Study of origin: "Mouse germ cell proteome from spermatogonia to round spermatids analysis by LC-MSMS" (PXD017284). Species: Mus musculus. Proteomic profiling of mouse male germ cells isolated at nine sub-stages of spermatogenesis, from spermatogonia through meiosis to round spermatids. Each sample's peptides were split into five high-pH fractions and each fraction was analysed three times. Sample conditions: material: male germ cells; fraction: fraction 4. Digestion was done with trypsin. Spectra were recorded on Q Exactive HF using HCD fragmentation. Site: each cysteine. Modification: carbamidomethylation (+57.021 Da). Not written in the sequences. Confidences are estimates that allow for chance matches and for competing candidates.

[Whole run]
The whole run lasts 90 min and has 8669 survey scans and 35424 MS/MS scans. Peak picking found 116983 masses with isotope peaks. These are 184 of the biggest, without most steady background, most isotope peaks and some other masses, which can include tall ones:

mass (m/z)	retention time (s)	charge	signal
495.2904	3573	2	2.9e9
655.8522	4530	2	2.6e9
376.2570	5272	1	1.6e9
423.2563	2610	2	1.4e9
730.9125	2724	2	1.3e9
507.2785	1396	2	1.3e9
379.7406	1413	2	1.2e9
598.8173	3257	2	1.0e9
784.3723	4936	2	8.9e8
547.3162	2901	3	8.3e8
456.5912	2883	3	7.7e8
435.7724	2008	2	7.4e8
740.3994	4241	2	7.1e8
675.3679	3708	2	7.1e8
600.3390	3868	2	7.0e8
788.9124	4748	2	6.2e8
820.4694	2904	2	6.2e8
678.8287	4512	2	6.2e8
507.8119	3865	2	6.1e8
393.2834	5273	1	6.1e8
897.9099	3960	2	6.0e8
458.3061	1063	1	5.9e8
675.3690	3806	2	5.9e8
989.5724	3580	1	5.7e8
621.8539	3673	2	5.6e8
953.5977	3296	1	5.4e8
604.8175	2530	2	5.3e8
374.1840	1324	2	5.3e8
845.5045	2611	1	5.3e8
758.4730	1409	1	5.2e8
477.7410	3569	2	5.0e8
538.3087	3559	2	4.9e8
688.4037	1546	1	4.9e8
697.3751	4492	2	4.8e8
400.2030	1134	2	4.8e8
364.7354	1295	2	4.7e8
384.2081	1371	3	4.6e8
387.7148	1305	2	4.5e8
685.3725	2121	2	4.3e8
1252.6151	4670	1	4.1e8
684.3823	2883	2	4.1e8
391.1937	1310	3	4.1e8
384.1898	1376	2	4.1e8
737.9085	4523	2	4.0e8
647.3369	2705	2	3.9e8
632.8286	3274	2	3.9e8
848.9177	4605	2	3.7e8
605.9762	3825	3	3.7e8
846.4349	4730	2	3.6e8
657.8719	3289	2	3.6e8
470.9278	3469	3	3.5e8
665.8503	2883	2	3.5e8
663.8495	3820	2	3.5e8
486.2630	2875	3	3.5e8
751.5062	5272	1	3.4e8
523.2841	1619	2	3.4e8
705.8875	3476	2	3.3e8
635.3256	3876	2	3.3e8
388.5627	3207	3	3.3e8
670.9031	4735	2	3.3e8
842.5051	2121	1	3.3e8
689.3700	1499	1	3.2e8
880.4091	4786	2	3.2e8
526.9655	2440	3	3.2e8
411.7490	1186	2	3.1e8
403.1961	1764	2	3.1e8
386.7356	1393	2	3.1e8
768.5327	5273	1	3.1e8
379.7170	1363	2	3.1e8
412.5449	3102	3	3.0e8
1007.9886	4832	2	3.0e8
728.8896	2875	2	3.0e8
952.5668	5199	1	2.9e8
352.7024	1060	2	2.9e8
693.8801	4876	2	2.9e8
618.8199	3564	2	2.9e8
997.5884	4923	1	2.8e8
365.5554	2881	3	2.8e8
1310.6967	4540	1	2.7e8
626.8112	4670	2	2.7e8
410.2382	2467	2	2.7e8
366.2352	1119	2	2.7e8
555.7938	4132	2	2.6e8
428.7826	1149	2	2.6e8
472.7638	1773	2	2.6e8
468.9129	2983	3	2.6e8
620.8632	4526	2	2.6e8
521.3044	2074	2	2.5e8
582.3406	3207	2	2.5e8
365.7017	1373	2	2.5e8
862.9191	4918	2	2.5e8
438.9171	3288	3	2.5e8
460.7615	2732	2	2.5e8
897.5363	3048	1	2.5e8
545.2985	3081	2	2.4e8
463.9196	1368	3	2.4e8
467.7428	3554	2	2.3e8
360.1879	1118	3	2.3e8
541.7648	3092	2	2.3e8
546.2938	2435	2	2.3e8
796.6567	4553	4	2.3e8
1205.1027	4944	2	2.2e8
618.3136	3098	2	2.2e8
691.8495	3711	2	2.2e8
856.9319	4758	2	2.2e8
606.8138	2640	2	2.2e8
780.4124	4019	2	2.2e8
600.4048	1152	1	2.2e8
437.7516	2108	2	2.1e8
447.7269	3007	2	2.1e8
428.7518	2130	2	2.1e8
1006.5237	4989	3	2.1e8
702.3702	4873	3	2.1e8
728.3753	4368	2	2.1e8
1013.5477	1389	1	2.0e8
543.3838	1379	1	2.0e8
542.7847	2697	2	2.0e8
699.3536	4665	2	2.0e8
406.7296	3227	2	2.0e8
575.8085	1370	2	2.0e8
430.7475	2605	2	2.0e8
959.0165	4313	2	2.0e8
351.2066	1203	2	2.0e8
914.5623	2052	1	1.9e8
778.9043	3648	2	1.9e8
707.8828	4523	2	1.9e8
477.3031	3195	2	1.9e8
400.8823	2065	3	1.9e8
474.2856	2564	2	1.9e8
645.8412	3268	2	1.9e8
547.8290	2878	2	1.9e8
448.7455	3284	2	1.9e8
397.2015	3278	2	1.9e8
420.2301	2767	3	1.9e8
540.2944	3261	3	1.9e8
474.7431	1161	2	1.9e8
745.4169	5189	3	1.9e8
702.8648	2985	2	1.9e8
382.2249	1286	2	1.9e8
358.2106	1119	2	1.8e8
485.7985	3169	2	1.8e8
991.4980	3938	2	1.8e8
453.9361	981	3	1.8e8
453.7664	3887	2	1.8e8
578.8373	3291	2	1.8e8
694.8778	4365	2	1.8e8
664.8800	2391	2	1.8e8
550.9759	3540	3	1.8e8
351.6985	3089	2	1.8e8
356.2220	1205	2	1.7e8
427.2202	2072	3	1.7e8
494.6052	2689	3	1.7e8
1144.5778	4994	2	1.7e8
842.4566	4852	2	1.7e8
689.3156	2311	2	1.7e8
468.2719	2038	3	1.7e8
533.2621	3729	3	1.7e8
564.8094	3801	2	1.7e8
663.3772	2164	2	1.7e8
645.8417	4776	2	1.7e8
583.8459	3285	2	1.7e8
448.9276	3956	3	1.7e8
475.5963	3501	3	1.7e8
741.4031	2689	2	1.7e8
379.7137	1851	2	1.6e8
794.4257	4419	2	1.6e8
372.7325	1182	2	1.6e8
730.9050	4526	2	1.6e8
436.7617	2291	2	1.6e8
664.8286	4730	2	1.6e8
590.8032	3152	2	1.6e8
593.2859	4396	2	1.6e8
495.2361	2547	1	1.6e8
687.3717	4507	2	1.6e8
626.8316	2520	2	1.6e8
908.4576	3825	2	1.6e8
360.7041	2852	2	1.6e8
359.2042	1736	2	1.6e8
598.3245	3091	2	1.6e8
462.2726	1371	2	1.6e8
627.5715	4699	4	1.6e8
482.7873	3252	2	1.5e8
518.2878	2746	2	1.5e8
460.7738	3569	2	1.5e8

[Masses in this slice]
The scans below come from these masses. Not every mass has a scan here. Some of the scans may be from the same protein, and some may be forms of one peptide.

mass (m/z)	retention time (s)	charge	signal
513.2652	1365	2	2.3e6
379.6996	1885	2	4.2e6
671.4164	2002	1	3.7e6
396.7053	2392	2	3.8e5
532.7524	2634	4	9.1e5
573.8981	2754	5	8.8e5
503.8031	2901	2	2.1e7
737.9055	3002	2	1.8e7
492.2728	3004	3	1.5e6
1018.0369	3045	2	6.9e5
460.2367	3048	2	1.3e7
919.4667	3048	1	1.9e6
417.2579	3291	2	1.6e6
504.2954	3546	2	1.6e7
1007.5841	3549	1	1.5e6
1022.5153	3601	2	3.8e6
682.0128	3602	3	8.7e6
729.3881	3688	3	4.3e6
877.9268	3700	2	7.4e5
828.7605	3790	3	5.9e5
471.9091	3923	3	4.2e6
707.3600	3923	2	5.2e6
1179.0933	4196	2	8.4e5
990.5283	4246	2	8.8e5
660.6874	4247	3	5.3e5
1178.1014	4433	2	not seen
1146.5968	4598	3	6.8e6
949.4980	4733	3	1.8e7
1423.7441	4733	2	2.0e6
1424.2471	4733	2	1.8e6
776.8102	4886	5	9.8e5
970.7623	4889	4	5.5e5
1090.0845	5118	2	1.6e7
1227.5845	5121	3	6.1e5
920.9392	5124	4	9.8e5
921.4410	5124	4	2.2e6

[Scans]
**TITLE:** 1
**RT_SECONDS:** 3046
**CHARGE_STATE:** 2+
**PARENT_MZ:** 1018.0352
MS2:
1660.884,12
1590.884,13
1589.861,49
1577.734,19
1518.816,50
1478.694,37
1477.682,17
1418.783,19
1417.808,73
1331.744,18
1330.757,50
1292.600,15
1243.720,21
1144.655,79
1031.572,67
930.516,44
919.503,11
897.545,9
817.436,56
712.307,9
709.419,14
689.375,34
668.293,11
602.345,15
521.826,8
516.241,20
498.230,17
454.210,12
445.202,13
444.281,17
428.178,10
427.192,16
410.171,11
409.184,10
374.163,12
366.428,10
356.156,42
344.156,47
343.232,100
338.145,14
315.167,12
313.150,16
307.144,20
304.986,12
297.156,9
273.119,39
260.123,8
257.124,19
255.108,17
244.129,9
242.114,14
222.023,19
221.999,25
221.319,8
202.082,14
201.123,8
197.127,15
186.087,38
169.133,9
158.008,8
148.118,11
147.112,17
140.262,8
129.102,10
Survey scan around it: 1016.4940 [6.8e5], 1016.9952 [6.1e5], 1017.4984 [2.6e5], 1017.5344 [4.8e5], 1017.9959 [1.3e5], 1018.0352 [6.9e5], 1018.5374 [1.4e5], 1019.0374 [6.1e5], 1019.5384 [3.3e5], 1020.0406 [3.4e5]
Proposed peptide: ANSTAATSSVLTIQSSATPVK selected as M+1
P(correct): 99%
Also possible: -
Identified fragments: 343.232 (y3), 1144.655 (y11), 1417.808 (y14), 1031.572 (y10), 817.436 (y8), 1330.757 (y13), 1518.816 (y15), 1589.861 (y16), 930.516 (y9), 356.156 (b4-H2O), 273.119 (b3), 186.087 (b2), 689.375 (y7), 1243.720 (y12), 516.241 (b6), 498.230 (b6-H2O), 147.112 (y1), 444.281 (y4), 255.108 (b3-H2O), 427.192 (b5-H2O), 197.127 (internal-PV), 602.345 (y6), 242.114 (internal-STA-H2O), 202.082 (internal-NS), 445.202 (b5), 374.163 (b4), 1660.884 (y17), 428.178 (b5-NH3), 129.102 (y1-H2O), 169.133 (internal-PV-CO), 244.129 (internal-TAA), 260.123 (internal-STA)

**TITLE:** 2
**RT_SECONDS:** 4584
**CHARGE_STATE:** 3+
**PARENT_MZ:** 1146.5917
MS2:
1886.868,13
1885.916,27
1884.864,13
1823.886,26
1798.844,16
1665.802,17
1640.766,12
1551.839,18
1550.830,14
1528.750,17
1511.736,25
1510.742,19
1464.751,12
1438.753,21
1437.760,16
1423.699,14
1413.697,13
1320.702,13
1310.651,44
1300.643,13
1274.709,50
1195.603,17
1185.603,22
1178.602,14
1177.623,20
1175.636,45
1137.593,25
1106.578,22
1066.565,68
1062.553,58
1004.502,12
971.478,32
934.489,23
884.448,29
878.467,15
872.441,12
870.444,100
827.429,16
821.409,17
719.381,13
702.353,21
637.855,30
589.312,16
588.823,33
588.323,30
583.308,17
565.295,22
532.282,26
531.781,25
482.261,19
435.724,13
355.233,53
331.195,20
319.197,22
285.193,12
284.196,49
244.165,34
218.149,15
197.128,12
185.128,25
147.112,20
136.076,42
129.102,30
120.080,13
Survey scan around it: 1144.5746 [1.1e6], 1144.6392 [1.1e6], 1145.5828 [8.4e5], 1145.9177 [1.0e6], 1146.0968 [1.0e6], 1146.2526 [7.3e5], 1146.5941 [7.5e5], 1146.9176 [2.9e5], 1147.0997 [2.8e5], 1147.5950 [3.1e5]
Proposed peptide: KGVFTGSSGLQIVYLSGTESLDEPVPAHSFSPK selected as M+3
P(correct): 90%
Also possible: -
Identified fragments: 870.444 (y8), 1066.565 (y10), 1062.553 (b11), 355.233 (internal-LQI), 1274.709 (b13), 1175.636 (b12), 136.076 (immonium Y), 244.165 (y2), 588.823 (b12 2+ M+1), 588.323 (b12 2+), 637.855 (b13 2+), 129.102 (y1-H2O), 532.282 (b11 2+ M+1), 1511.736 (y14 M+1), 531.781 (b11 2+), 934.489 (b10), 565.295 (y5), 1438.753 (b14 M+1), 702.353 (y6), 147.112 (y1), 331.195 (y3), 1510.742 (y14), 1551.839 (b15 M+1), 821.409 (b9), 1195.603 (y11), 1437.760 (b14), 1550.830 (b15), 1423.699 (y13), 719.381 (b14 2+), 1884.864 (y18), 120.080 (immonium F), 435.724 (y8 2+), 285.193 (b3), 197.128 (internal-PV)

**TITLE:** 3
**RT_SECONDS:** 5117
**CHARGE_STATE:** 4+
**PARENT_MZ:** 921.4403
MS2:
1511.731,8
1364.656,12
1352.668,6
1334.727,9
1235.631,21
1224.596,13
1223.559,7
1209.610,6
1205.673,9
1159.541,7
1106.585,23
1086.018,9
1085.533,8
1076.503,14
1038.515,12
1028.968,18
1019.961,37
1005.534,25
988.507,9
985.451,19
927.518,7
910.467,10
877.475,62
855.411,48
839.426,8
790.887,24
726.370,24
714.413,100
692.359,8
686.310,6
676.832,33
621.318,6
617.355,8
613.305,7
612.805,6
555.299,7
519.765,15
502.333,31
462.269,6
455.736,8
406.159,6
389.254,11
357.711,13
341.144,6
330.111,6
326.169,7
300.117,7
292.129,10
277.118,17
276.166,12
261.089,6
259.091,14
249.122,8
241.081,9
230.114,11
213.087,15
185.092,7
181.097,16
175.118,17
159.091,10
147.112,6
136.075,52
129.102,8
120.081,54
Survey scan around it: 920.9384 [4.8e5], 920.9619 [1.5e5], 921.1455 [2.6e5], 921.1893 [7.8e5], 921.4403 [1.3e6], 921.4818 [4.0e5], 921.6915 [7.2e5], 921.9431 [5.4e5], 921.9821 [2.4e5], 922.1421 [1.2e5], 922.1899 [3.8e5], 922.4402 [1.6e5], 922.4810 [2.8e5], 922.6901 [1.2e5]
Proposed peptide: RGPPFHFAQWQVEEMESLFEETQYPDLLTR selected as M+2
P(correct): 99%
Also possible: -
Identified fragments: 714.413 (y6), 877.475 (y7), 120.081 (immonium F), 136.075 (immonium Y), 855.411 (b14 2+), 1019.961 (b17-H2O 2+), 676.832 (b11 2+), 502.333 (y4), 1005.534 (y8), 726.370 (b12 2+), 790.887 (b13 2+), 1106.585 (y9), 1235.631 (y10), 985.451 (b16 2+), 1028.968 (b17 2+), 277.118 (internal-FE), 175.118 (y1), 519.765 (b9 2+), 213.087 (internal-PD), 259.091 (internal-EE), 1076.503 (b18-H2O 2+), 357.711 (y6 2+), 1224.596 (b10), 1364.656 (y11), 1038.515 (b9), 276.166 (y2), 389.254 (y3), 230.114 (internal-TQ), 292.129 (internal-QY), 159.091 (immonium W), 910.467 (b8), 241.081 (internal-EE-H2O), 988.507 (y8-NH3), 692.359 (b6), 249.122 (internal-FE-CO), 839.426 (b7), 617.355 (y5), 455.736 (b8 2+), 1511.731 (y12), 326.169 (internal-PDL), 1223.559 (b20 2+), 185.092 (internal-PD-CO), 555.299 (b5), 613.305 (b10 2+ M+1), 612.805 (b10 2+), 261.089 (internal-EM), 406.159 (internal-FEE), 1352.668 (b11), 686.310 (b17 3+)

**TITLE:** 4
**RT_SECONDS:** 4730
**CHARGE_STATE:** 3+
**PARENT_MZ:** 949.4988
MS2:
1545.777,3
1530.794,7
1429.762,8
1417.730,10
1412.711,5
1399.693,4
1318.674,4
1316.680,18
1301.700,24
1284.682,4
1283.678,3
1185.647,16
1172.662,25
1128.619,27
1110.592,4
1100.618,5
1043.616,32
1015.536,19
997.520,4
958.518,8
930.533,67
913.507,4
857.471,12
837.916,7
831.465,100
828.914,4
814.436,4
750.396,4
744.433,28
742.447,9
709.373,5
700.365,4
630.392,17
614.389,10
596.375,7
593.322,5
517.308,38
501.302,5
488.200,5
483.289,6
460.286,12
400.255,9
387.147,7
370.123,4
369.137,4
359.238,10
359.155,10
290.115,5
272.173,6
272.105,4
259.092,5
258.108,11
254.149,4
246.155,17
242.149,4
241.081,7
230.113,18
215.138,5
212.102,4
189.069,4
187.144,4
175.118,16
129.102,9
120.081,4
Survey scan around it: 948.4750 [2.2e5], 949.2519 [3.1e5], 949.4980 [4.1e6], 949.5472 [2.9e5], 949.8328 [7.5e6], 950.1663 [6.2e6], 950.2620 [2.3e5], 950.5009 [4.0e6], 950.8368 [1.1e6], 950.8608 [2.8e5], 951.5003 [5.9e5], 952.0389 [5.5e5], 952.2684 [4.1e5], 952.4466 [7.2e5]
Proposed peptide: KGTITIQDTGIGMTQEELVSNLGTIAR
P(correct): 99%
Also possible: -
Identified fragments: 831.465 (y8), 930.533 (y9), 517.308 (y5), 1043.616 (y10), 744.433 (y7), 1128.619 (b11), 1172.662 (y11), 1301.700 (y12), 1015.536 (b10), 230.113 (internal-TQ), 1316.680 (b13), 246.155 (y2), 630.392 (y6), 175.118 (y1), 1185.647 (b12), 460.286 (y4), 857.471 (b8), 258.108 (internal-QE), 359.155 (internal-TQE), 614.389 (b6), 359.238 (y3), 1417.730 (b14), 400.255 (b4), 742.447 (b7), 958.518 (b9), 1429.762 (y13), 837.916 (b16 2+), 387.147 (internal-QEE), 596.375 (b6-H2O), 1530.794 (y14), 241.081 (internal-EE-H2O), 483.289 (b5-H2O), 259.092 (internal-EE), 488.200 (internal-TQEE), 215.138 (internal-TI), 709.373 (b14 2+), 290.115 (internal-GMT), 501.302 (b5), 593.322 (b12 2+), 272.105 (internal-GMT-H2O), 1284.682 (y12-NH3), 997.520 (b10-H2O), 814.436 (y8-NH3), 369.137 (internal-QEE-H2O), 212.102 (internal-TQ-H2O), 828.914 (b16-H2O 2+), 700.365 (b14-H2O 2+), 913.507 (y9-NH3), 189.069 (internal-GM), 242.149 (b5-H2O 2+), 187.144 (internal-TI-CO), 1545.777 (b15), 1283.678 (y12-H2O)

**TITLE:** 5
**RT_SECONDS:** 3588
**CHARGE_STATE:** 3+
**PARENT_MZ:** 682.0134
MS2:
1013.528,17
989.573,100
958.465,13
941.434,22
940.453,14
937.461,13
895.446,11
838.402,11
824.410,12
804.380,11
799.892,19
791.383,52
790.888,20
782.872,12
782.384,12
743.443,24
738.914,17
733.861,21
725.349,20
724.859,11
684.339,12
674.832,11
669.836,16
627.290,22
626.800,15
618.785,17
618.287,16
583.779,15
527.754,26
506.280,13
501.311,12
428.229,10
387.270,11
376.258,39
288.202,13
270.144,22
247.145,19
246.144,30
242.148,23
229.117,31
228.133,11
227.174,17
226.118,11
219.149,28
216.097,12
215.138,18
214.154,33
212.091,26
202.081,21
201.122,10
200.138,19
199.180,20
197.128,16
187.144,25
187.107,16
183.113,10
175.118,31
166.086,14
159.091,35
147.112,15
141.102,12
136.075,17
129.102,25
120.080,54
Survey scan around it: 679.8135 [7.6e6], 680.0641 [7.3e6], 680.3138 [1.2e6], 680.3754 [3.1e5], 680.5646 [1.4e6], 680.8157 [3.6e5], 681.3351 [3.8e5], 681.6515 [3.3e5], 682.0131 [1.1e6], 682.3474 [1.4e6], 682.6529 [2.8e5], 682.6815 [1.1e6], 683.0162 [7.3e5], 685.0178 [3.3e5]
Proposed peptide: QLWQQHHPQSITNLSNL
P(correct): 90%
Also possible: -
Identified fragments: 791.383 (b13-NH3 2+), 159.091 (immonium W), 214.154 (a2), 229.117 (y2-NH3), 246.144 (y2), 242.148 (b2), 627.290 (b10-NH3 2+), 941.434 (b7-NH3), 733.861 (b12-H2O 2+), 790.888 (b13-H2O 2+), 799.892 (b13 2+), 626.800 (b10-H2O 2+), 583.779 (b9-NH3 2+), 940.453 (b7-H2O), 958.465 (b7), 684.339 (b5), 228.133 (y2-H2O), 804.380 (b6-NH3), 428.229 (b3)

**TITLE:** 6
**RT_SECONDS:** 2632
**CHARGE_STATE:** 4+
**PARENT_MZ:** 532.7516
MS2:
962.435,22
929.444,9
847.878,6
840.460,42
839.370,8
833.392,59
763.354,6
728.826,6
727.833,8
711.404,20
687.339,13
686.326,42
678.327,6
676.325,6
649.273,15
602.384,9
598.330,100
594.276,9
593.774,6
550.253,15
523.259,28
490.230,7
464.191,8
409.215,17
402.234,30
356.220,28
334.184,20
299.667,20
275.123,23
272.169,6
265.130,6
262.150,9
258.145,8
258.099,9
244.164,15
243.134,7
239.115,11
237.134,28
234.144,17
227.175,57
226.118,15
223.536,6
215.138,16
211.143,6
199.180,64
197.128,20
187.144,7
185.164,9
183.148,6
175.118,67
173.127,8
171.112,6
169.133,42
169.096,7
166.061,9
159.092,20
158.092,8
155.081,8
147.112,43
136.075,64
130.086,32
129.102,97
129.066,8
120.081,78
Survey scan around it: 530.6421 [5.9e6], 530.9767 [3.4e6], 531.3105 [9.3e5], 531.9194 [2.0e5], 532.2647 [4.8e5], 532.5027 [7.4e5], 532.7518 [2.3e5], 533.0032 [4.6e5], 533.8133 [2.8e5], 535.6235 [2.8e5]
Proposed peptide: VPVHHTWGNHEFYNFSR selected as M+1
P(correct): 99%
Also possible: -
Identified fragments: 120.081 (immonium F), 175.118 (y1), 136.075 (immonium Y), 833.392 (y6), 686.326 (y5), 169.133 (a2), 523.259 (y4), 962.435 (y7), 197.128 (b2), 159.092 (immonium W), 334.184 (internal-PVH), 409.215 (y3), 550.253 (y8 2+), 262.150 (y2), 839.370 (y13-NH3 2+), 158.092 (y1-NH3), 728.826 (y11 2+), 847.878 (y13 2+)

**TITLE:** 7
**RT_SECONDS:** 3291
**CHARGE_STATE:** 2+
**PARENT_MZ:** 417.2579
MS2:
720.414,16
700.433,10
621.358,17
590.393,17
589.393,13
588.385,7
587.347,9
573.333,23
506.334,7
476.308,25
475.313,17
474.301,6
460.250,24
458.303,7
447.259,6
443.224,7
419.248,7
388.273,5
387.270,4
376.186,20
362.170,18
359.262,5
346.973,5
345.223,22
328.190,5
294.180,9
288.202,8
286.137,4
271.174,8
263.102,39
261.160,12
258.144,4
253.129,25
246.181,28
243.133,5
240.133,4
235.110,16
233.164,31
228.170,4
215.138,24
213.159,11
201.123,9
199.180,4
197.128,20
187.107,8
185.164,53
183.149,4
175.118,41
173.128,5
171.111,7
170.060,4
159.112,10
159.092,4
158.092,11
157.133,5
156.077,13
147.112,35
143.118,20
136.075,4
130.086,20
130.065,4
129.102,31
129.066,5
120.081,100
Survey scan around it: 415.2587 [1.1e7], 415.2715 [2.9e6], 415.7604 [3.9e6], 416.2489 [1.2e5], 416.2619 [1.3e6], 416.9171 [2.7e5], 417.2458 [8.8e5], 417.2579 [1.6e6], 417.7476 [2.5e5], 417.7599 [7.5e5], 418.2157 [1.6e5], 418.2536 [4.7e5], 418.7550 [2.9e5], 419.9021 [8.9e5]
Proposed peptide: LVDFIVK
P(correct): 95%
Also possible: -
Identified fragments: 120.081 (immonium F), 185.164 (a2), 147.112 (y1), 129.102 (y1-H2O), 246.181 (y2), 376.186 (internal-DFI), 130.086 (y1-NH3), 362.170 (internal-VDF), 621.358 (y5), 213.159 (b2), 506.334 (y4), 359.262 (y3), 328.190 (b3), 228.170 (y2-H2O)

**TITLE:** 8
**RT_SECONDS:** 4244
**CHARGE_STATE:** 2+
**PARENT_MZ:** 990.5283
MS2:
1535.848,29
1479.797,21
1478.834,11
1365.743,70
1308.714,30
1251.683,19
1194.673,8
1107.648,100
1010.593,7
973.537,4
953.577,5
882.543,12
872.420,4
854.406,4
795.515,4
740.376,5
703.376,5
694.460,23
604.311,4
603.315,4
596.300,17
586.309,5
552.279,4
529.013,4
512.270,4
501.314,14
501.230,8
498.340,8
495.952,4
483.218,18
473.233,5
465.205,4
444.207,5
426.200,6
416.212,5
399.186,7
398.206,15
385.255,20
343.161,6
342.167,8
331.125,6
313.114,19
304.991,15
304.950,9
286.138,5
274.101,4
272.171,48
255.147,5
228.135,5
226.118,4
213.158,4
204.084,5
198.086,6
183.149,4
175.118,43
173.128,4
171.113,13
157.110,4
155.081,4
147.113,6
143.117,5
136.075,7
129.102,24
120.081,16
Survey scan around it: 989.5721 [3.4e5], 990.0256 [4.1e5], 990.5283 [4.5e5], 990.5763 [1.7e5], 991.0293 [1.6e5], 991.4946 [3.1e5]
Proposed peptide: DGTGLGLGGGSPGASTPVLLPR selected as M+1
P(correct): 99%
Also possible: -
Identified fragments: 1107.648 (y11), 1365.743 (y15), 272.171 (y2), 175.118 (y1), 1308.714 (y14), 1535.848 (y17), 694.460 (y6), 385.255 (y3), 313.114 (b4-H2O), 1251.683 (y13), 483.218 (b6-H2O), 596.300 (b7-H2O), 171.113 (internal-GL), 882.543 (y8), 1478.834 (y16), 1194.673 (y12), 501.230 (b6), 498.340 (y4), 1010.593 (y10), 331.125 (b4), 426.200 (b5-H2O), 286.138 (internal-STP), 228.135 (internal-GLG), 416.212 (a5), 953.577 (y9), 255.147 (y2-NH3), 143.117 (internal-GL-CO), 473.233 (a6), 444.207 (b5), 795.515 (y7), 226.118 (internal-PGA), 274.101 (b3), 155.081 (internal-PG), 872.420 (b11), 213.158 (internal-VL), 854.406 (b11-H2O)

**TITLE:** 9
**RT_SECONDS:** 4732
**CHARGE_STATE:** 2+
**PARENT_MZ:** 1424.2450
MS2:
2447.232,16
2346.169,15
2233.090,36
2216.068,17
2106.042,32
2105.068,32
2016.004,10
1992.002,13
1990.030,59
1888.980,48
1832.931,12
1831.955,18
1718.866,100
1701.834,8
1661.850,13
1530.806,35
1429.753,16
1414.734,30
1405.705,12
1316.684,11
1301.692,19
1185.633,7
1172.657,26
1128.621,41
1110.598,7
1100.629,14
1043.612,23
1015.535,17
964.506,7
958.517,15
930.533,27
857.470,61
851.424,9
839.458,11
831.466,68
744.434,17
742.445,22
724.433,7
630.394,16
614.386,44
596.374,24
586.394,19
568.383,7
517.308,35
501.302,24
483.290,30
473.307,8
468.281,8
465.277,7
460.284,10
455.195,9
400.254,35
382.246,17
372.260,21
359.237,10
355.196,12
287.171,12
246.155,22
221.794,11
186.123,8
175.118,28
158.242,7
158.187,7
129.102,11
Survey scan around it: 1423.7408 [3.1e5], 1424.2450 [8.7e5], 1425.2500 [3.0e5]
Proposed peptide: KGTITIQDTGIGMTQEELVSNLGTIAR selected as M+1
P(correct): 99%
Also possible: -
Identified fragments: 1718.866 (y16), 831.466 (y8), 857.470 (b8), 1990.030 (y19), 1888.980 (y18), 614.386 (b6), 1128.621 (b11), 2233.090 (y21), 517.308 (y5), 1530.806 (y14), 400.254 (b4), 2105.068 (y20), 483.290 (b5-H2O), 1414.734 (p-H2O 2+), 175.118 (y1), 930.533 (y9), 1172.657 (y11), 596.374 (b6-H2O), 501.302 (b5), 1043.612 (y10), 742.445 (b7), 246.155 (y2), 372.260 (a4), 1301.692 (y12), 586.394 (a6), 1831.955 (y17), 382.246 (b4-H2O), 2216.068 (y21-NH3), 744.434 (y7), 1015.535 (b10), 630.394 (y6), 1429.753 (y13), 2447.232 (y23), 958.517 (b9), 2346.169 (y22), 1100.629 (a11), 1661.850 (y15), 287.171 (b3), 839.458 (b8-H2O), 1316.684 (b13), 359.237 (y3), 2016.004 (b19), 460.284 (y4), 851.424 (y16-NH3 2+), 186.123 (b2), 473.307 (a5), 1701.834 (y16-NH3), 1110.598 (b11-H2O), 1185.633 (b12), 724.433 (b7-H2O)

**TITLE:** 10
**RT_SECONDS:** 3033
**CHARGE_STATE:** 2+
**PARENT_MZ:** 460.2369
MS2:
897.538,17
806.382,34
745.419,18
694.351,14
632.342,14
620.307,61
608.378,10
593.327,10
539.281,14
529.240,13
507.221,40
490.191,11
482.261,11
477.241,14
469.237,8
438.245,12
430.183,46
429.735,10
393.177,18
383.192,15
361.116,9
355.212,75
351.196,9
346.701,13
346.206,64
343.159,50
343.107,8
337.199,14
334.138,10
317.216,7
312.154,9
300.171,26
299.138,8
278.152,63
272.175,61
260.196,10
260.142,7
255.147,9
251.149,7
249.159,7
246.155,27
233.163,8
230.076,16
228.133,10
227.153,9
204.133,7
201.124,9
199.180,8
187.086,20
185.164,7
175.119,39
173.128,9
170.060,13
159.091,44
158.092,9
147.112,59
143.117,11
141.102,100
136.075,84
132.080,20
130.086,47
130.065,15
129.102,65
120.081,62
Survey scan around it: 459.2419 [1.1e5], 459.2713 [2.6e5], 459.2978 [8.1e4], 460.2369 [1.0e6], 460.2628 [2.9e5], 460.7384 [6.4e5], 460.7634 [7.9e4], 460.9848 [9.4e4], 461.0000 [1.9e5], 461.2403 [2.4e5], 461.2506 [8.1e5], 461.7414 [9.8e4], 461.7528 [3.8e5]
Proposed peptide: IWINDMK
P(correct): 99%
Also possible: -
Identified fragments: 129.102 (y1-H2O), 278.152 (y2), 272.175 (a2), 620.307 (y5), 147.112 (y1), 343.159 (internal-IND), 130.086 (y1-NH3), 159.091 (immonium W), 507.221 (y4), 806.382 (y6), 300.171 (b2), 393.177 (y3), 529.240 (internal-WIND), 490.191 (y4-NH3), 361.116 (internal-NDM), 260.142 (y2-H2O)

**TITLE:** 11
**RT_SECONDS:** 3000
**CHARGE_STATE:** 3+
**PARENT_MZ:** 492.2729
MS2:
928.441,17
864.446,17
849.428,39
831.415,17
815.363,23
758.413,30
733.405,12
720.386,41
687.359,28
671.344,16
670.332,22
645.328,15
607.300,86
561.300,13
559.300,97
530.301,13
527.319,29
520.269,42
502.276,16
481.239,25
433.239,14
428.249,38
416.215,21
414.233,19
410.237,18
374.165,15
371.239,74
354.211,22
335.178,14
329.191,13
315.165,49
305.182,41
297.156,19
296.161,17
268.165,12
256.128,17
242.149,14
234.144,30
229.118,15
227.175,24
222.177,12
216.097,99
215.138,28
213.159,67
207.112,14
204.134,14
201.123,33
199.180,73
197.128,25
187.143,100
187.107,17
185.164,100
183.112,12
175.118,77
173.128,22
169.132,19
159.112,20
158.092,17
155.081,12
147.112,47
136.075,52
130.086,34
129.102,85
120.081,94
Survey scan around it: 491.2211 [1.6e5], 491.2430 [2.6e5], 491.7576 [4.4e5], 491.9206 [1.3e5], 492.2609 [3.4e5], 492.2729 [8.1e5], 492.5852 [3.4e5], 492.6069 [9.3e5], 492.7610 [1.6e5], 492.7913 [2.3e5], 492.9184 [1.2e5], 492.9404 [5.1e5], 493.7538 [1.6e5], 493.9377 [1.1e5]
Proposed peptide: LVSQVVELSSQASK
P(correct): 99%
Also possible: -
Identified fragments: 185.164 (a2), 607.300 (y6), 129.102 (y1-H2O), 213.159 (b2), 315.165 (internal-VSQ), 147.112 (y1), 520.269 (y5), 305.182 (y3), 720.386 (y7), 849.428 (y8), 428.249 (b4), 130.086 (y1-NH3), 234.144 (y2), 527.319 (b5), 416.215 (y4-NH3), 414.233 (internal-VSQV), 297.156 (internal-VSQ-H2O), 410.237 (b4-H2O), 831.415 (y8-H2O), 374.165 (internal-SSQA), 433.239 (y4)

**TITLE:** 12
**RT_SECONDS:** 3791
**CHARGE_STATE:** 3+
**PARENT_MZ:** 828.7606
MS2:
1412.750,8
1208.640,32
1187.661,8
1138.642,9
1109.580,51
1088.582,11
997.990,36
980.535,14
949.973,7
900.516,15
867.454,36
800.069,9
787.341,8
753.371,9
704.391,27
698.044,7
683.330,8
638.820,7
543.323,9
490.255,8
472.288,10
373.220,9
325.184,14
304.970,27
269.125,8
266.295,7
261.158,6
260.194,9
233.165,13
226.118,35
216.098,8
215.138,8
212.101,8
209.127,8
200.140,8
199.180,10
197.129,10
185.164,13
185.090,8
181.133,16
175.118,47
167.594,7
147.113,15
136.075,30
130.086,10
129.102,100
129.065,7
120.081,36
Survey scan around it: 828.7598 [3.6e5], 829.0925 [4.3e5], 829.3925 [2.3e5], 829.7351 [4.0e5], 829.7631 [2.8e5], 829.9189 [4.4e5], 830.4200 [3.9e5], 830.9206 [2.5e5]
Proposed peptide: KFLTPGYSTSGHVELYTISVER
P(correct): 90%
Also possible: -
Identified fragments: 1109.580 (y9), 175.118 (y1), 867.454 (y7), 120.081 (immonium F), 997.990 (y18 2+), 1208.640 (y10), 136.075 (immonium Y), 704.391 (y6), 980.535 (y8), 233.165 (internal-FL-CO), 472.288 (b4-H2O), 197.129 (internal-LT-H2O), 215.138 (internal-LT), 490.255 (y4), 638.820 (b12 2+), 261.158 (internal-FL)

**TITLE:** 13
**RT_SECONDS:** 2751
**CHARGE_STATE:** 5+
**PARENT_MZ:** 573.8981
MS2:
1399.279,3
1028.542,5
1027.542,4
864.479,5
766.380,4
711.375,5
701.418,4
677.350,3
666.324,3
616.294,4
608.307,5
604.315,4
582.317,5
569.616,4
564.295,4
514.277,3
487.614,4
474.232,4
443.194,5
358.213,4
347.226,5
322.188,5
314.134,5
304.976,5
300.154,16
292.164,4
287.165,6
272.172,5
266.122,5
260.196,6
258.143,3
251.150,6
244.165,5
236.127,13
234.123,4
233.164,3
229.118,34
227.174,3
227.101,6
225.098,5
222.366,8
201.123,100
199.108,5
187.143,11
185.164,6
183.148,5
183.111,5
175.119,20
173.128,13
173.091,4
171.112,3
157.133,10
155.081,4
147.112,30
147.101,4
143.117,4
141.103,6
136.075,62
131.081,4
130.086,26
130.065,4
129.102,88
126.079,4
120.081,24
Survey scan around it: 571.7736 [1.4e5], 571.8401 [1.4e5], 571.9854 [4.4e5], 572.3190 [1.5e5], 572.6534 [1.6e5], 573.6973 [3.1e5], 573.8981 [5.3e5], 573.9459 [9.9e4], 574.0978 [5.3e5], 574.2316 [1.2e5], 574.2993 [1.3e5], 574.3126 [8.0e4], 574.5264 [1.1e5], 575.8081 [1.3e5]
Proposed peptide: DLALHQTGHNSGVIHSGIYYKPESLK selected as M+1
P(correct): 90%
Also possible: -
Identified fragments: 201.123 (a2), 129.102 (y1-H2O), 136.075 (immonium Y), 229.118 (b2), 147.112 (y1), 130.086 (y1-NH3), 300.154 (b3), 251.150 (internal-LH), 287.165 (y5 2+), 260.196 (y2), 227.101 (internal-PE), 322.188 (internal-ALH), 314.134 (internal-PES), 864.479 (y7), 347.226 (y3), 1028.542 (y8 M+1), 199.108 (internal-PE-CO), 266.122 (internal-HQ), 711.375 (y12 2+), 225.098 (internal-HS), 1027.542 (y8), 616.294 (b12 2+), 143.117 (internal-GI-CO), 292.164 (internal-YK), 701.418 (y6), 258.143 (internal-SGI), 171.112 (internal-GI), 514.277 (y8 2+)

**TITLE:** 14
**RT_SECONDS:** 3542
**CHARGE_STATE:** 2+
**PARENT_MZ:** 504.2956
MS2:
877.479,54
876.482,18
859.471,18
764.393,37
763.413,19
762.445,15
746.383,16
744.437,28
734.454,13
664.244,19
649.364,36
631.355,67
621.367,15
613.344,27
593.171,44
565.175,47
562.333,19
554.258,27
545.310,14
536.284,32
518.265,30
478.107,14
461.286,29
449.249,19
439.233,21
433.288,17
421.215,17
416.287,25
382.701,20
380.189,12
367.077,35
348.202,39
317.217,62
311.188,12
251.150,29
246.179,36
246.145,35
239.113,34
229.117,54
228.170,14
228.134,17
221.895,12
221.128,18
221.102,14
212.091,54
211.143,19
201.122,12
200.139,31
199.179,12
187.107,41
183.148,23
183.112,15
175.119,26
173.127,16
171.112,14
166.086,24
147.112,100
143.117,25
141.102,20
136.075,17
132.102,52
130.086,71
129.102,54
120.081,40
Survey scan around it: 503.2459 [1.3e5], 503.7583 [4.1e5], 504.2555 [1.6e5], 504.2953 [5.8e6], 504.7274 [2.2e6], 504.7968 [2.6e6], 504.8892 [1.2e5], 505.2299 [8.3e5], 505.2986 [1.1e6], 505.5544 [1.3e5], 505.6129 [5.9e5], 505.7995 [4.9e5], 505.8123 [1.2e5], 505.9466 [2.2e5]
Proposed peptide: LPLHTSINL
P(correct): 98%
Also possible: -
Identified fragments: 631.355 (b6-H2O), 229.117 (y2-NH3), 877.479 (y8-NH3), 132.102 (y1), 348.202 (internal-PLH), 649.364 (b6), 246.145 (y2), 536.284 (internal-PLHTS), 461.286 (b4), 744.437 (b7-H2O), 183.148 (a2), 211.143 (b2), 449.249 (internal-PLHT), 562.333 (b5), 876.482 (b8), 859.471 (b8-NH3), 228.134 (y2-H2O), 433.288 (a4), 621.367 (a6), 762.445 (b7), 734.454 (a7)

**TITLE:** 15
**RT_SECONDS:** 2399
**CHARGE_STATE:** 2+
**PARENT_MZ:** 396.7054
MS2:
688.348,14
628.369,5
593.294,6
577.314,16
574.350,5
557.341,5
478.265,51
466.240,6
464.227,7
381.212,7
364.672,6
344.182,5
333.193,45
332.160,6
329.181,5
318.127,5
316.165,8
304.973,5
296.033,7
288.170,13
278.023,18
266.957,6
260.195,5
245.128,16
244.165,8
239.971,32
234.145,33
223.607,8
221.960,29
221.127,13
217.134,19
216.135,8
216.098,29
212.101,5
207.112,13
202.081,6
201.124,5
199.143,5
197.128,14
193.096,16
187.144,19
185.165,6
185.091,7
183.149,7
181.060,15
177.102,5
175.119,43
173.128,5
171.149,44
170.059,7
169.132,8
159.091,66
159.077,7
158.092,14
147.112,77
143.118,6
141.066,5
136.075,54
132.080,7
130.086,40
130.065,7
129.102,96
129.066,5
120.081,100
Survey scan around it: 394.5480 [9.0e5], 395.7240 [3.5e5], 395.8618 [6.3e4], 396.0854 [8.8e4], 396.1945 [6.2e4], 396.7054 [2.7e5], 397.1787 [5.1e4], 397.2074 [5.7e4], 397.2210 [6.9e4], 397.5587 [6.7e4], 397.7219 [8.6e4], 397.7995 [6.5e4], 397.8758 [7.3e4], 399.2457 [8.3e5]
Proposed peptide: TNLETSK
P(correct): 45%
Also possible: -
Identified fragments: 129.102 (y1-H2O), 147.112 (y1), 130.086 (y1-NH3), 234.145 (y2), 216.098 (b2), 577.314 (y5), 216.135 (y2-H2O), 329.181 (b3)

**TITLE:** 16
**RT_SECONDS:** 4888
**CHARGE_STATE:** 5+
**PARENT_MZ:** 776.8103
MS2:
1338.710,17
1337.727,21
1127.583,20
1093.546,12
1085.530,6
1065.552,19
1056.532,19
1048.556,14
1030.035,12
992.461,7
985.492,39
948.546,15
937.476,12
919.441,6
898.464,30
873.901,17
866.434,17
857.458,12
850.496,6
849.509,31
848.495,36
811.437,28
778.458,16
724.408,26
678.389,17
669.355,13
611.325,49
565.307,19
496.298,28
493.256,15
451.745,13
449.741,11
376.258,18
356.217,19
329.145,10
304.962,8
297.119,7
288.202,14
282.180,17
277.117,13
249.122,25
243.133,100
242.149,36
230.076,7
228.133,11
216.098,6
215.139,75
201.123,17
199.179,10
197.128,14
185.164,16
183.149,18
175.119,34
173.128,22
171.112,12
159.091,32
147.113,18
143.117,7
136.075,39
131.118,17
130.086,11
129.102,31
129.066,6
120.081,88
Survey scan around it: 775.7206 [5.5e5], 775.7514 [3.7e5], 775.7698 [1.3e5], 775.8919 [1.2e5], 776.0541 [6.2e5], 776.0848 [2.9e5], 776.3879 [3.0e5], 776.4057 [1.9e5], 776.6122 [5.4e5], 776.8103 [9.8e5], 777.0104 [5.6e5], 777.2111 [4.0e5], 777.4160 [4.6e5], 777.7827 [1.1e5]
Proposed peptide: LELQWSLEGHQLGVVSVDISHTLPIAASSSLDAHIR selected as M+1
P(correct): 90%
Also possible: -
Identified fragments: 243.133 (b2), 215.139 (a2), 611.325 (y5), 985.492 (y9), 242.149 (internal-LQ), 175.119 (y1), 159.091 (immonium W), 898.464 (y8), 496.298 (y4), 811.437 (y7), 724.408 (y6), 173.128 (internal-SL-CO), 1337.727 (y13), 1127.583 (y11), 356.217 (b3), 1056.532 (b9), 201.123 (internal-SL), 282.180 (internal-PIA), 493.256 (y9 2+), 288.202 (y2), 669.355 (y13 2+), 171.112 (internal-LG), 449.741 (y8 2+), 143.117 (internal-LG-CO)

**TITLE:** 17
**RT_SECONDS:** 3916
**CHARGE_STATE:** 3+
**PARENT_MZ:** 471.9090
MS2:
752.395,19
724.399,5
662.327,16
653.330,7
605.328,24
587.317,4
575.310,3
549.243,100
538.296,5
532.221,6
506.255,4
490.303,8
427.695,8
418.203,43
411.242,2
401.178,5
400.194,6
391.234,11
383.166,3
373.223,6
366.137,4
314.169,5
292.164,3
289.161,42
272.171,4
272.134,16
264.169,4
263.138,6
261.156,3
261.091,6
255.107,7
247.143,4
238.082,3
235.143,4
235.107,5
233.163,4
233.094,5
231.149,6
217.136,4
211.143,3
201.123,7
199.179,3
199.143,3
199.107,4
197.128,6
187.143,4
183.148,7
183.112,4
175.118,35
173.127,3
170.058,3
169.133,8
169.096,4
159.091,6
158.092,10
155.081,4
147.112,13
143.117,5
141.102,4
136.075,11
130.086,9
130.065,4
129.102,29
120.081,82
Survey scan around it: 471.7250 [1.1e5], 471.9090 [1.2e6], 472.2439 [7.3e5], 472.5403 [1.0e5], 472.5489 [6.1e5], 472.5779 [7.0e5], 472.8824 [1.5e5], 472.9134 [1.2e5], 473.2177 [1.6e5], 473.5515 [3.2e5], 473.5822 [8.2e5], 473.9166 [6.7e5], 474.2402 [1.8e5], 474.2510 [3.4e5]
Proposed peptide: KYVVDFLMENR
P(correct): 99%
Also possible: -
Identified fragments: 549.243 (y4), 120.081 (immonium F), 418.203 (y3), 289.161 (y2), 175.118 (y1), 605.328 (b5), 752.395 (b6), 272.134 (y2-NH3), 662.327 (y5), 391.234 (b3), 136.075 (immonium Y), 158.092 (y1-NH3), 490.303 (b4), 373.223 (b3-H2O), 263.138 (internal-YV), 400.194 (y3-H2O), 261.091 (internal-ME), 532.221 (y4-NH3), 724.399 (a6), 401.178 (y3-NH3), 233.094 (internal-ME-CO), 314.169 (internal-VVD), 235.143 (internal-YV-CO), 587.317 (b5-H2O), 264.169 (a2), 292.164 (b2), 199.143 (internal-VV)

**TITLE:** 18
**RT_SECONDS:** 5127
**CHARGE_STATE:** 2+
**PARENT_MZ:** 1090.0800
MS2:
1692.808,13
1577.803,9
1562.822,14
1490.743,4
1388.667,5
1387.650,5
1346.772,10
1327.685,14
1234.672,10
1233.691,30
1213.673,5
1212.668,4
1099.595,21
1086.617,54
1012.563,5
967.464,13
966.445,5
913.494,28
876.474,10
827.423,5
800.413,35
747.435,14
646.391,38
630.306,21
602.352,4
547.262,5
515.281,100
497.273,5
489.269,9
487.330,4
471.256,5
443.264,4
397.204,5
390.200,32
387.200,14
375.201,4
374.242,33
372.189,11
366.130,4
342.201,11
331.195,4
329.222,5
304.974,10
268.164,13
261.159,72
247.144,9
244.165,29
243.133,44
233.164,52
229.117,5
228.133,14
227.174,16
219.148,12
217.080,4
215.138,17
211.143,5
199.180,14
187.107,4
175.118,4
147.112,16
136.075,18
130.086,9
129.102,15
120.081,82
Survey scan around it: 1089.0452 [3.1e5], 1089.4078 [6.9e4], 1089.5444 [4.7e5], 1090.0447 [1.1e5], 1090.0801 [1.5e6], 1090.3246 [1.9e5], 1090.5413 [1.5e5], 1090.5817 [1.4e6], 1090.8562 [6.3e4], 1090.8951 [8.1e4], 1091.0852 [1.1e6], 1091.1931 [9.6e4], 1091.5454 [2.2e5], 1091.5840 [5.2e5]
Proposed peptide: FILLDSYDLSVLGIDPSSPK
P(correct): 99%
Also possible: -
Identified fragments: 515.281 (y5), 120.081 (immonium F), 261.159 (b2), 233.164 (a2), 800.413 (y8), 374.242 (b3), 244.165 (y2), 913.494 (y9), 1099.595 (y11), 630.306 (y6), 136.075 (immonium Y), 227.174 (internal-IL), 147.112 (y1), 129.102 (y1-H2O), 199.180 (internal-IL-CO), 342.201 (internal-LLD), 1577.803 (y15), 130.086 (y1-NH3), 229.117 (internal-LD), 497.273 (y5-H2O), 1213.673 (y12 M+1), 1012.563 (y10), 602.352 (b5), 1212.668 (y12), 487.330 (b4), 366.130 (internal-DSY), 187.107 (internal-SV), 331.195 (y3)

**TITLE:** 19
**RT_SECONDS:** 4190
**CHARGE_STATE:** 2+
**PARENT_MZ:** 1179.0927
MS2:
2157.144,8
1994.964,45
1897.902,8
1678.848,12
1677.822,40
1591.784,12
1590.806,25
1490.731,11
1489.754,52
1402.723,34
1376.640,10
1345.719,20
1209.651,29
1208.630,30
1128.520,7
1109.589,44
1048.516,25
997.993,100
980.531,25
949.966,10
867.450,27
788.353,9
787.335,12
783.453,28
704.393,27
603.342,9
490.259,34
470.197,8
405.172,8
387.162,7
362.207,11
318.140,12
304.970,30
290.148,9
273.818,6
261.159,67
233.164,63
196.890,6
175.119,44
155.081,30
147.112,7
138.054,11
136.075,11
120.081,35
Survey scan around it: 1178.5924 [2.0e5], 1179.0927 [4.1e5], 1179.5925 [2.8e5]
Proposed peptide: FLTPGYSTSGHVELYTISVER selected as M+1
P(correct): 99%
Also possible: -
Identified fragments: 997.993 (y18 2+), 261.159 (b2), 233.164 (a2), 1489.754 (b14), 1994.964 (y18), 1109.589 (y9), 175.119 (y1), 1677.822 (y15), 120.081 (immonium F), 490.259 (y4), 1402.723 (y12), 155.081 (internal-PG), 1208.630 (y10), 867.450 (y7), 704.393 (y6), 1048.516 (y19 2+), 1590.806 (y14), 980.531 (y8), 1345.719 (y11), 362.207 (b3), 136.075 (immonium Y), 1376.640 (b13), 603.342 (y5), 1897.902 (y17), 405.172 (internal-PGYS)

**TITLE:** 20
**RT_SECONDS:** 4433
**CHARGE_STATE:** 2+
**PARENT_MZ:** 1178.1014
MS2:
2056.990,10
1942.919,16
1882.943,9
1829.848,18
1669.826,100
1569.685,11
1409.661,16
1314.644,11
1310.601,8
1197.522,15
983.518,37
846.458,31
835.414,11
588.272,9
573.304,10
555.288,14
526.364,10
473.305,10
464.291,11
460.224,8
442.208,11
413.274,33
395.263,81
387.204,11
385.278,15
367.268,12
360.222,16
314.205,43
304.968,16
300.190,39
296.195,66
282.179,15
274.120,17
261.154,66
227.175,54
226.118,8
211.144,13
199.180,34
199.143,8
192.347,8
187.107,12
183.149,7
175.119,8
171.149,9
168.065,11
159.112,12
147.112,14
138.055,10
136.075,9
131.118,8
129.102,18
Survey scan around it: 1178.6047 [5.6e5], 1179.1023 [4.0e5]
Proposed peptide: LLSVLCPEESMIHSSAQIVNK
P(correct): 99%
Also possible: -
Identified fragments: 1669.826 (y15), 395.263 (b4-H2O), 261.154 (y2), 296.195 (b3-H2O), 227.175 (b2), 314.205 (b3), 300.190 (internal-LSV), 983.518 (y9), 199.180 (a2), 413.274 (b4), 846.458 (y8), 1829.848 (y16), 129.102 (y1-H2O), 274.120 (internal-LC), 1942.919 (y17), 360.222 (y3), 282.179 (internal-LSV-H2O), 385.278 (a4), 147.112 (y1), 187.107 (internal-SV), 159.112 (internal-SV-CO), 835.414 (y15 2+), 473.305 (y4), 526.364 (b5)

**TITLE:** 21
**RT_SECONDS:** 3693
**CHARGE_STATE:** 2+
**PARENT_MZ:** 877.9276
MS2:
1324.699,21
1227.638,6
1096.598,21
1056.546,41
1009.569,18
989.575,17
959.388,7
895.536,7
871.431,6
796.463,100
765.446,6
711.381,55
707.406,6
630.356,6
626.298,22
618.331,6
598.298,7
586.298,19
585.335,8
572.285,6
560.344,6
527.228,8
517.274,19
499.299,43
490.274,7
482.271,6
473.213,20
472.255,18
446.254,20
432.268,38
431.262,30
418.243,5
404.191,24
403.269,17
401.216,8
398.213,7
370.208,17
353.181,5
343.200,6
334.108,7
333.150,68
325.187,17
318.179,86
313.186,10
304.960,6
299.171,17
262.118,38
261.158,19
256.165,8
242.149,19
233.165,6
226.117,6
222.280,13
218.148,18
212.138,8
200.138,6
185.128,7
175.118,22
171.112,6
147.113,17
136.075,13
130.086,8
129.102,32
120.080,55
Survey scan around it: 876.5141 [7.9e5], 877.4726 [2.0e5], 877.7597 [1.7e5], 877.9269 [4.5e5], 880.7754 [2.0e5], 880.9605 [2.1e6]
Proposed peptide: MSDPPMSNVPTVPNLR
P(correct): 99%
Also possible: -
Identified fragments: 796.463 (y7), 711.381 (y13 2+), 499.299 (y4), 626.298 (internal-PPMSNV), 175.118 (y1), 1324.699 (y12), 1096.598 (y10), 1009.569 (y9), 325.187 (internal-PNL), 527.228 (internal-PPMSN), 959.388 (b9), 895.536 (y8), 334.108 (b3), 1227.638 (y11), 482.271 (y4-NH3)

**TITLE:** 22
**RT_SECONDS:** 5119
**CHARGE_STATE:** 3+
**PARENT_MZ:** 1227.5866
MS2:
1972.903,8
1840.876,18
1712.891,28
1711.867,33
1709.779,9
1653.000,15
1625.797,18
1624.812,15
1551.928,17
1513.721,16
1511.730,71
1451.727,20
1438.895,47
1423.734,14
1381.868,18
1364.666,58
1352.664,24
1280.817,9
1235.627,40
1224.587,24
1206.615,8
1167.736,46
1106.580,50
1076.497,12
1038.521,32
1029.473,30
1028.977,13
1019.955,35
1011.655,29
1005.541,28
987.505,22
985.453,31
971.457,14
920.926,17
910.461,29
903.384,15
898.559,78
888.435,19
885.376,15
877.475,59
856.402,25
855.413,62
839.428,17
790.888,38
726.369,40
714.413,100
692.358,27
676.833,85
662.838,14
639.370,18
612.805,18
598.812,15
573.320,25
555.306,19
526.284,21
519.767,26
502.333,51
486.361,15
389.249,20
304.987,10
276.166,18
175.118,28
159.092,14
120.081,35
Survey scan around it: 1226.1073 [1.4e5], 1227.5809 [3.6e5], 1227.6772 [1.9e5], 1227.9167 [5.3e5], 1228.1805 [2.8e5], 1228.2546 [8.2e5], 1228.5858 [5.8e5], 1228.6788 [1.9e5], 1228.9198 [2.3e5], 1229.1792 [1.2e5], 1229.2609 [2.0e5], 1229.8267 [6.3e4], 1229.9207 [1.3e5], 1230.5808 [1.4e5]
Proposed peptide: RGPPFHFAQWQVEEMESLFEETQYPDLLTR
P(correct): 99%
Also possible: -
Identified fragments: 714.413 (y6), 676.833 (b11 2+), 1511.730 (y12), 855.413 (b14 2+), 877.475 (y7), 1364.666 (y11), 502.333 (y4), 1106.580 (y9), 1235.627 (y10), 726.369 (b12 2+), 790.888 (b13 2+), 1019.955 (b17-H2O 2+), 120.081 (immonium F), 1711.867 (y14), 1038.521 (b9), 985.453 (b16 2+), 1029.473 (b17 2+ M+1), 910.461 (b8), 1005.541 (y8), 175.118 (y1), 692.358 (b6), 519.767 (b9 2+), 1224.587 (b10), 1352.664 (b11), 1451.727 (b12), 389.249 (y3), 555.306 (b5), 612.805 (b10 2+), 1840.876 (b15), 276.166 (y2), 920.926 (b15 2+), 839.428 (b7), 1624.812 (y13), 159.092 (immonium W), 1423.734 (a12), 1028.977 (b17 2+), 1076.497 (b18-H2O 2+)

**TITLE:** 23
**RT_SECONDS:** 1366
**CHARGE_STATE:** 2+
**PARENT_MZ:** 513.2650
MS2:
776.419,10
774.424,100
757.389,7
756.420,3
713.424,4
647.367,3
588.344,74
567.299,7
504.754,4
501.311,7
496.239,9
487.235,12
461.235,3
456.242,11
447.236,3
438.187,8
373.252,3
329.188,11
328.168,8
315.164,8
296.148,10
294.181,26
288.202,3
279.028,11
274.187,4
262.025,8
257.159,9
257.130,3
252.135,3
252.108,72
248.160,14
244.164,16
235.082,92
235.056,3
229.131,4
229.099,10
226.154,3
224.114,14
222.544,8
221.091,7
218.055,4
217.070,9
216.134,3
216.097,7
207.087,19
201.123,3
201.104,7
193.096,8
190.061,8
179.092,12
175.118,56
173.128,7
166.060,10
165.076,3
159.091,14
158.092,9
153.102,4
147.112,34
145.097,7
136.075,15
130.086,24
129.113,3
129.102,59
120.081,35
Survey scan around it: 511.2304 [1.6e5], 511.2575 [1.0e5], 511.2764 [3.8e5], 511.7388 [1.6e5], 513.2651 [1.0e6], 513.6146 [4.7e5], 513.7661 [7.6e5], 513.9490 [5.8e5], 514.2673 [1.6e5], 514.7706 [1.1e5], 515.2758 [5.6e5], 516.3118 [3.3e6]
Proposed peptide: NHWSQVVR
P(correct): 99%
Also possible: -
Identified fragments: 774.424 (y6), 235.082 (b2-NH3), 588.344 (y5), 252.108 (b2), 175.118 (y1), 224.114 (a2), 159.091 (immonium W), 456.242 (y7 2+), 257.159 (y2-NH3), 158.092 (y1-NH3), 315.164 (internal-SQV), 438.187 (b3), 757.389 (y6-NH3), 216.097 (internal-SQ), 501.311 (y4), 504.754 (p-NH3 2+), 274.187 (y2), 447.236 (y7-H2O 2+), 129.113 (immonium R), 373.252 (y3)

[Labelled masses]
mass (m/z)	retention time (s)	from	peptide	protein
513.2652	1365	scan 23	NHWSQVVR	Fhip1b
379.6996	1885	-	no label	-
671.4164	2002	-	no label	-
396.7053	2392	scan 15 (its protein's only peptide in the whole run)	TNLETSK (only a guess)	Nsmce3, if the peptide is right (rests on one peptide)
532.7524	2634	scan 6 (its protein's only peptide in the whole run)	VPVHHTWGNHEFYNFSR selected as M+1	Adprm (rests on one peptide)
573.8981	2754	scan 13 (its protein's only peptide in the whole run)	DLALHQTGHNSGVIHSGIYYKPESLK selected as M+1	L2hgdh (rests on one peptide)
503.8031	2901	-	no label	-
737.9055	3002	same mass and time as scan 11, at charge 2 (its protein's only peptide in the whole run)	LVSQVVELSSQASK	Haus8 (rests on one peptide)
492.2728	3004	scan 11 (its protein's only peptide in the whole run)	LVSQVVELSSQASK	Haus8 (rests on one peptide)
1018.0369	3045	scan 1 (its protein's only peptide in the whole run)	ANSTAATSSVLTIQSSATPVK selected as M+1	Bmp2k (rests on one peptide)
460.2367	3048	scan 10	IWINDMK	Sbno1
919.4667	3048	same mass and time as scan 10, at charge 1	IWINDMK	Sbno1
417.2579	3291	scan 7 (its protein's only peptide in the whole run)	LVDFIVK	Pwwp4a (rests on one peptide)
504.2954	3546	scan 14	LPLHTSINL	Kif11
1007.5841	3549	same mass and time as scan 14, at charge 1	LPLHTSINL	Kif11
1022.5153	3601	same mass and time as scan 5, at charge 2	QLWQQHHPQSITNLSNL	Sbno1
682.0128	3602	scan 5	QLWQQHHPQSITNLSNL	Sbno1
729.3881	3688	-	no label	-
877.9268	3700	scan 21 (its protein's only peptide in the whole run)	MSDPPMSNVPTVPNLR	Sh3bp2 (rests on one peptide)
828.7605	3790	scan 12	KFLTPGYSTSGHVELYTISVER	Sbno1
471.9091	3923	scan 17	KYVVDFLMENR	Eif2b3
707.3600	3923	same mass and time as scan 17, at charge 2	KYVVDFLMENR	Eif2b3
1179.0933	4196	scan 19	FLTPGYSTSGHVELYTISVER selected as M+1	Sbno1
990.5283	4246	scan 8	DGTGLGLGGGSPGASTPVLLPR selected as M+1	Fhip1b
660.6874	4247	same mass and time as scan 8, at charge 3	DGTGLGLGGGSPGASTPVLLPR selected as M+1	Fhip1b
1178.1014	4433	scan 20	LLSVLCPEESMIHSSAQIVNK	Eif2b3
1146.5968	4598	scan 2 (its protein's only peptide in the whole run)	KGVFTGSSGLQIVYLSGTESLDEPVPAHSFSPK selected as M+3	Cwf19l1 (rests on one peptide)
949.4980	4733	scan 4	KGTITIQDTGIGMTQEELVSNLGTIAR	Trap1
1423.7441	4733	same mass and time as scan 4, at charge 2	KGTITIQDTGIGMTQEELVSNLGTIAR	Trap1
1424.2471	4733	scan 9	KGTITIQDTGIGMTQEELVSNLGTIAR selected as M+1	Trap1
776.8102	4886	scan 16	LELQWSLEGHQLGVVSVDISHTLPIAASSSLDAHIR selected as M+1	Skic8
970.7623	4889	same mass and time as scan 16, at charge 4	LELQWSLEGHQLGVVSVDISHTLPIAASSSLDAHIR selected as M+1	Skic8
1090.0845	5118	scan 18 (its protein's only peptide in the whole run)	FILLDSYDLSVLGIDPSSPK	Adprm (rests on one peptide)
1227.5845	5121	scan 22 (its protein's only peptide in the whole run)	RGPPFHFAQWQVEEMESLFEETQYPDLLTR	Rhox13 (rests on one peptide)
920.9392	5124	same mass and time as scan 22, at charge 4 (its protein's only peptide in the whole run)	RGPPFHFAQWQVEEMESLFEETQYPDLLTR	Rhox13 (rests on one peptide)
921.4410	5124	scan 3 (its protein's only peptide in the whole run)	RGPPFHFAQWQVEEMESLFEETQYPDLLTR selected as M+2	Rhox13 (rests on one peptide)

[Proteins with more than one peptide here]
- Scans 5, 10, 12 and 19: 4 peptides of Protein strawberry notch homolog 1 (Sbno1, Q689Z5). These scans cover residues 201-207, 1160-1181 and 1374-1390 of its 1390 residues.
- Scans 6 and 18: 2 peptides of Manganese-dependent ADP-ribose/CDP-alcohol diphosphatase (Adprm, Q99KS6). These scans cover residues 102-118 and 160-179 of its 340 residues.
- Scans 8 and 23: 2 peptides of FHF complex subunit HOOK-interacting protein 1B (Fhip1b, Q3U2I3). These scans cover residues 42-49 and 890-911 of its 975 residues.
- Scans 17 and 20: 2 peptides of Translation initiation factor eIF2B subunit gamma (Eif2b3, B1AUN2). These scans cover residues 209-219 and 329-349 of its 452 residues.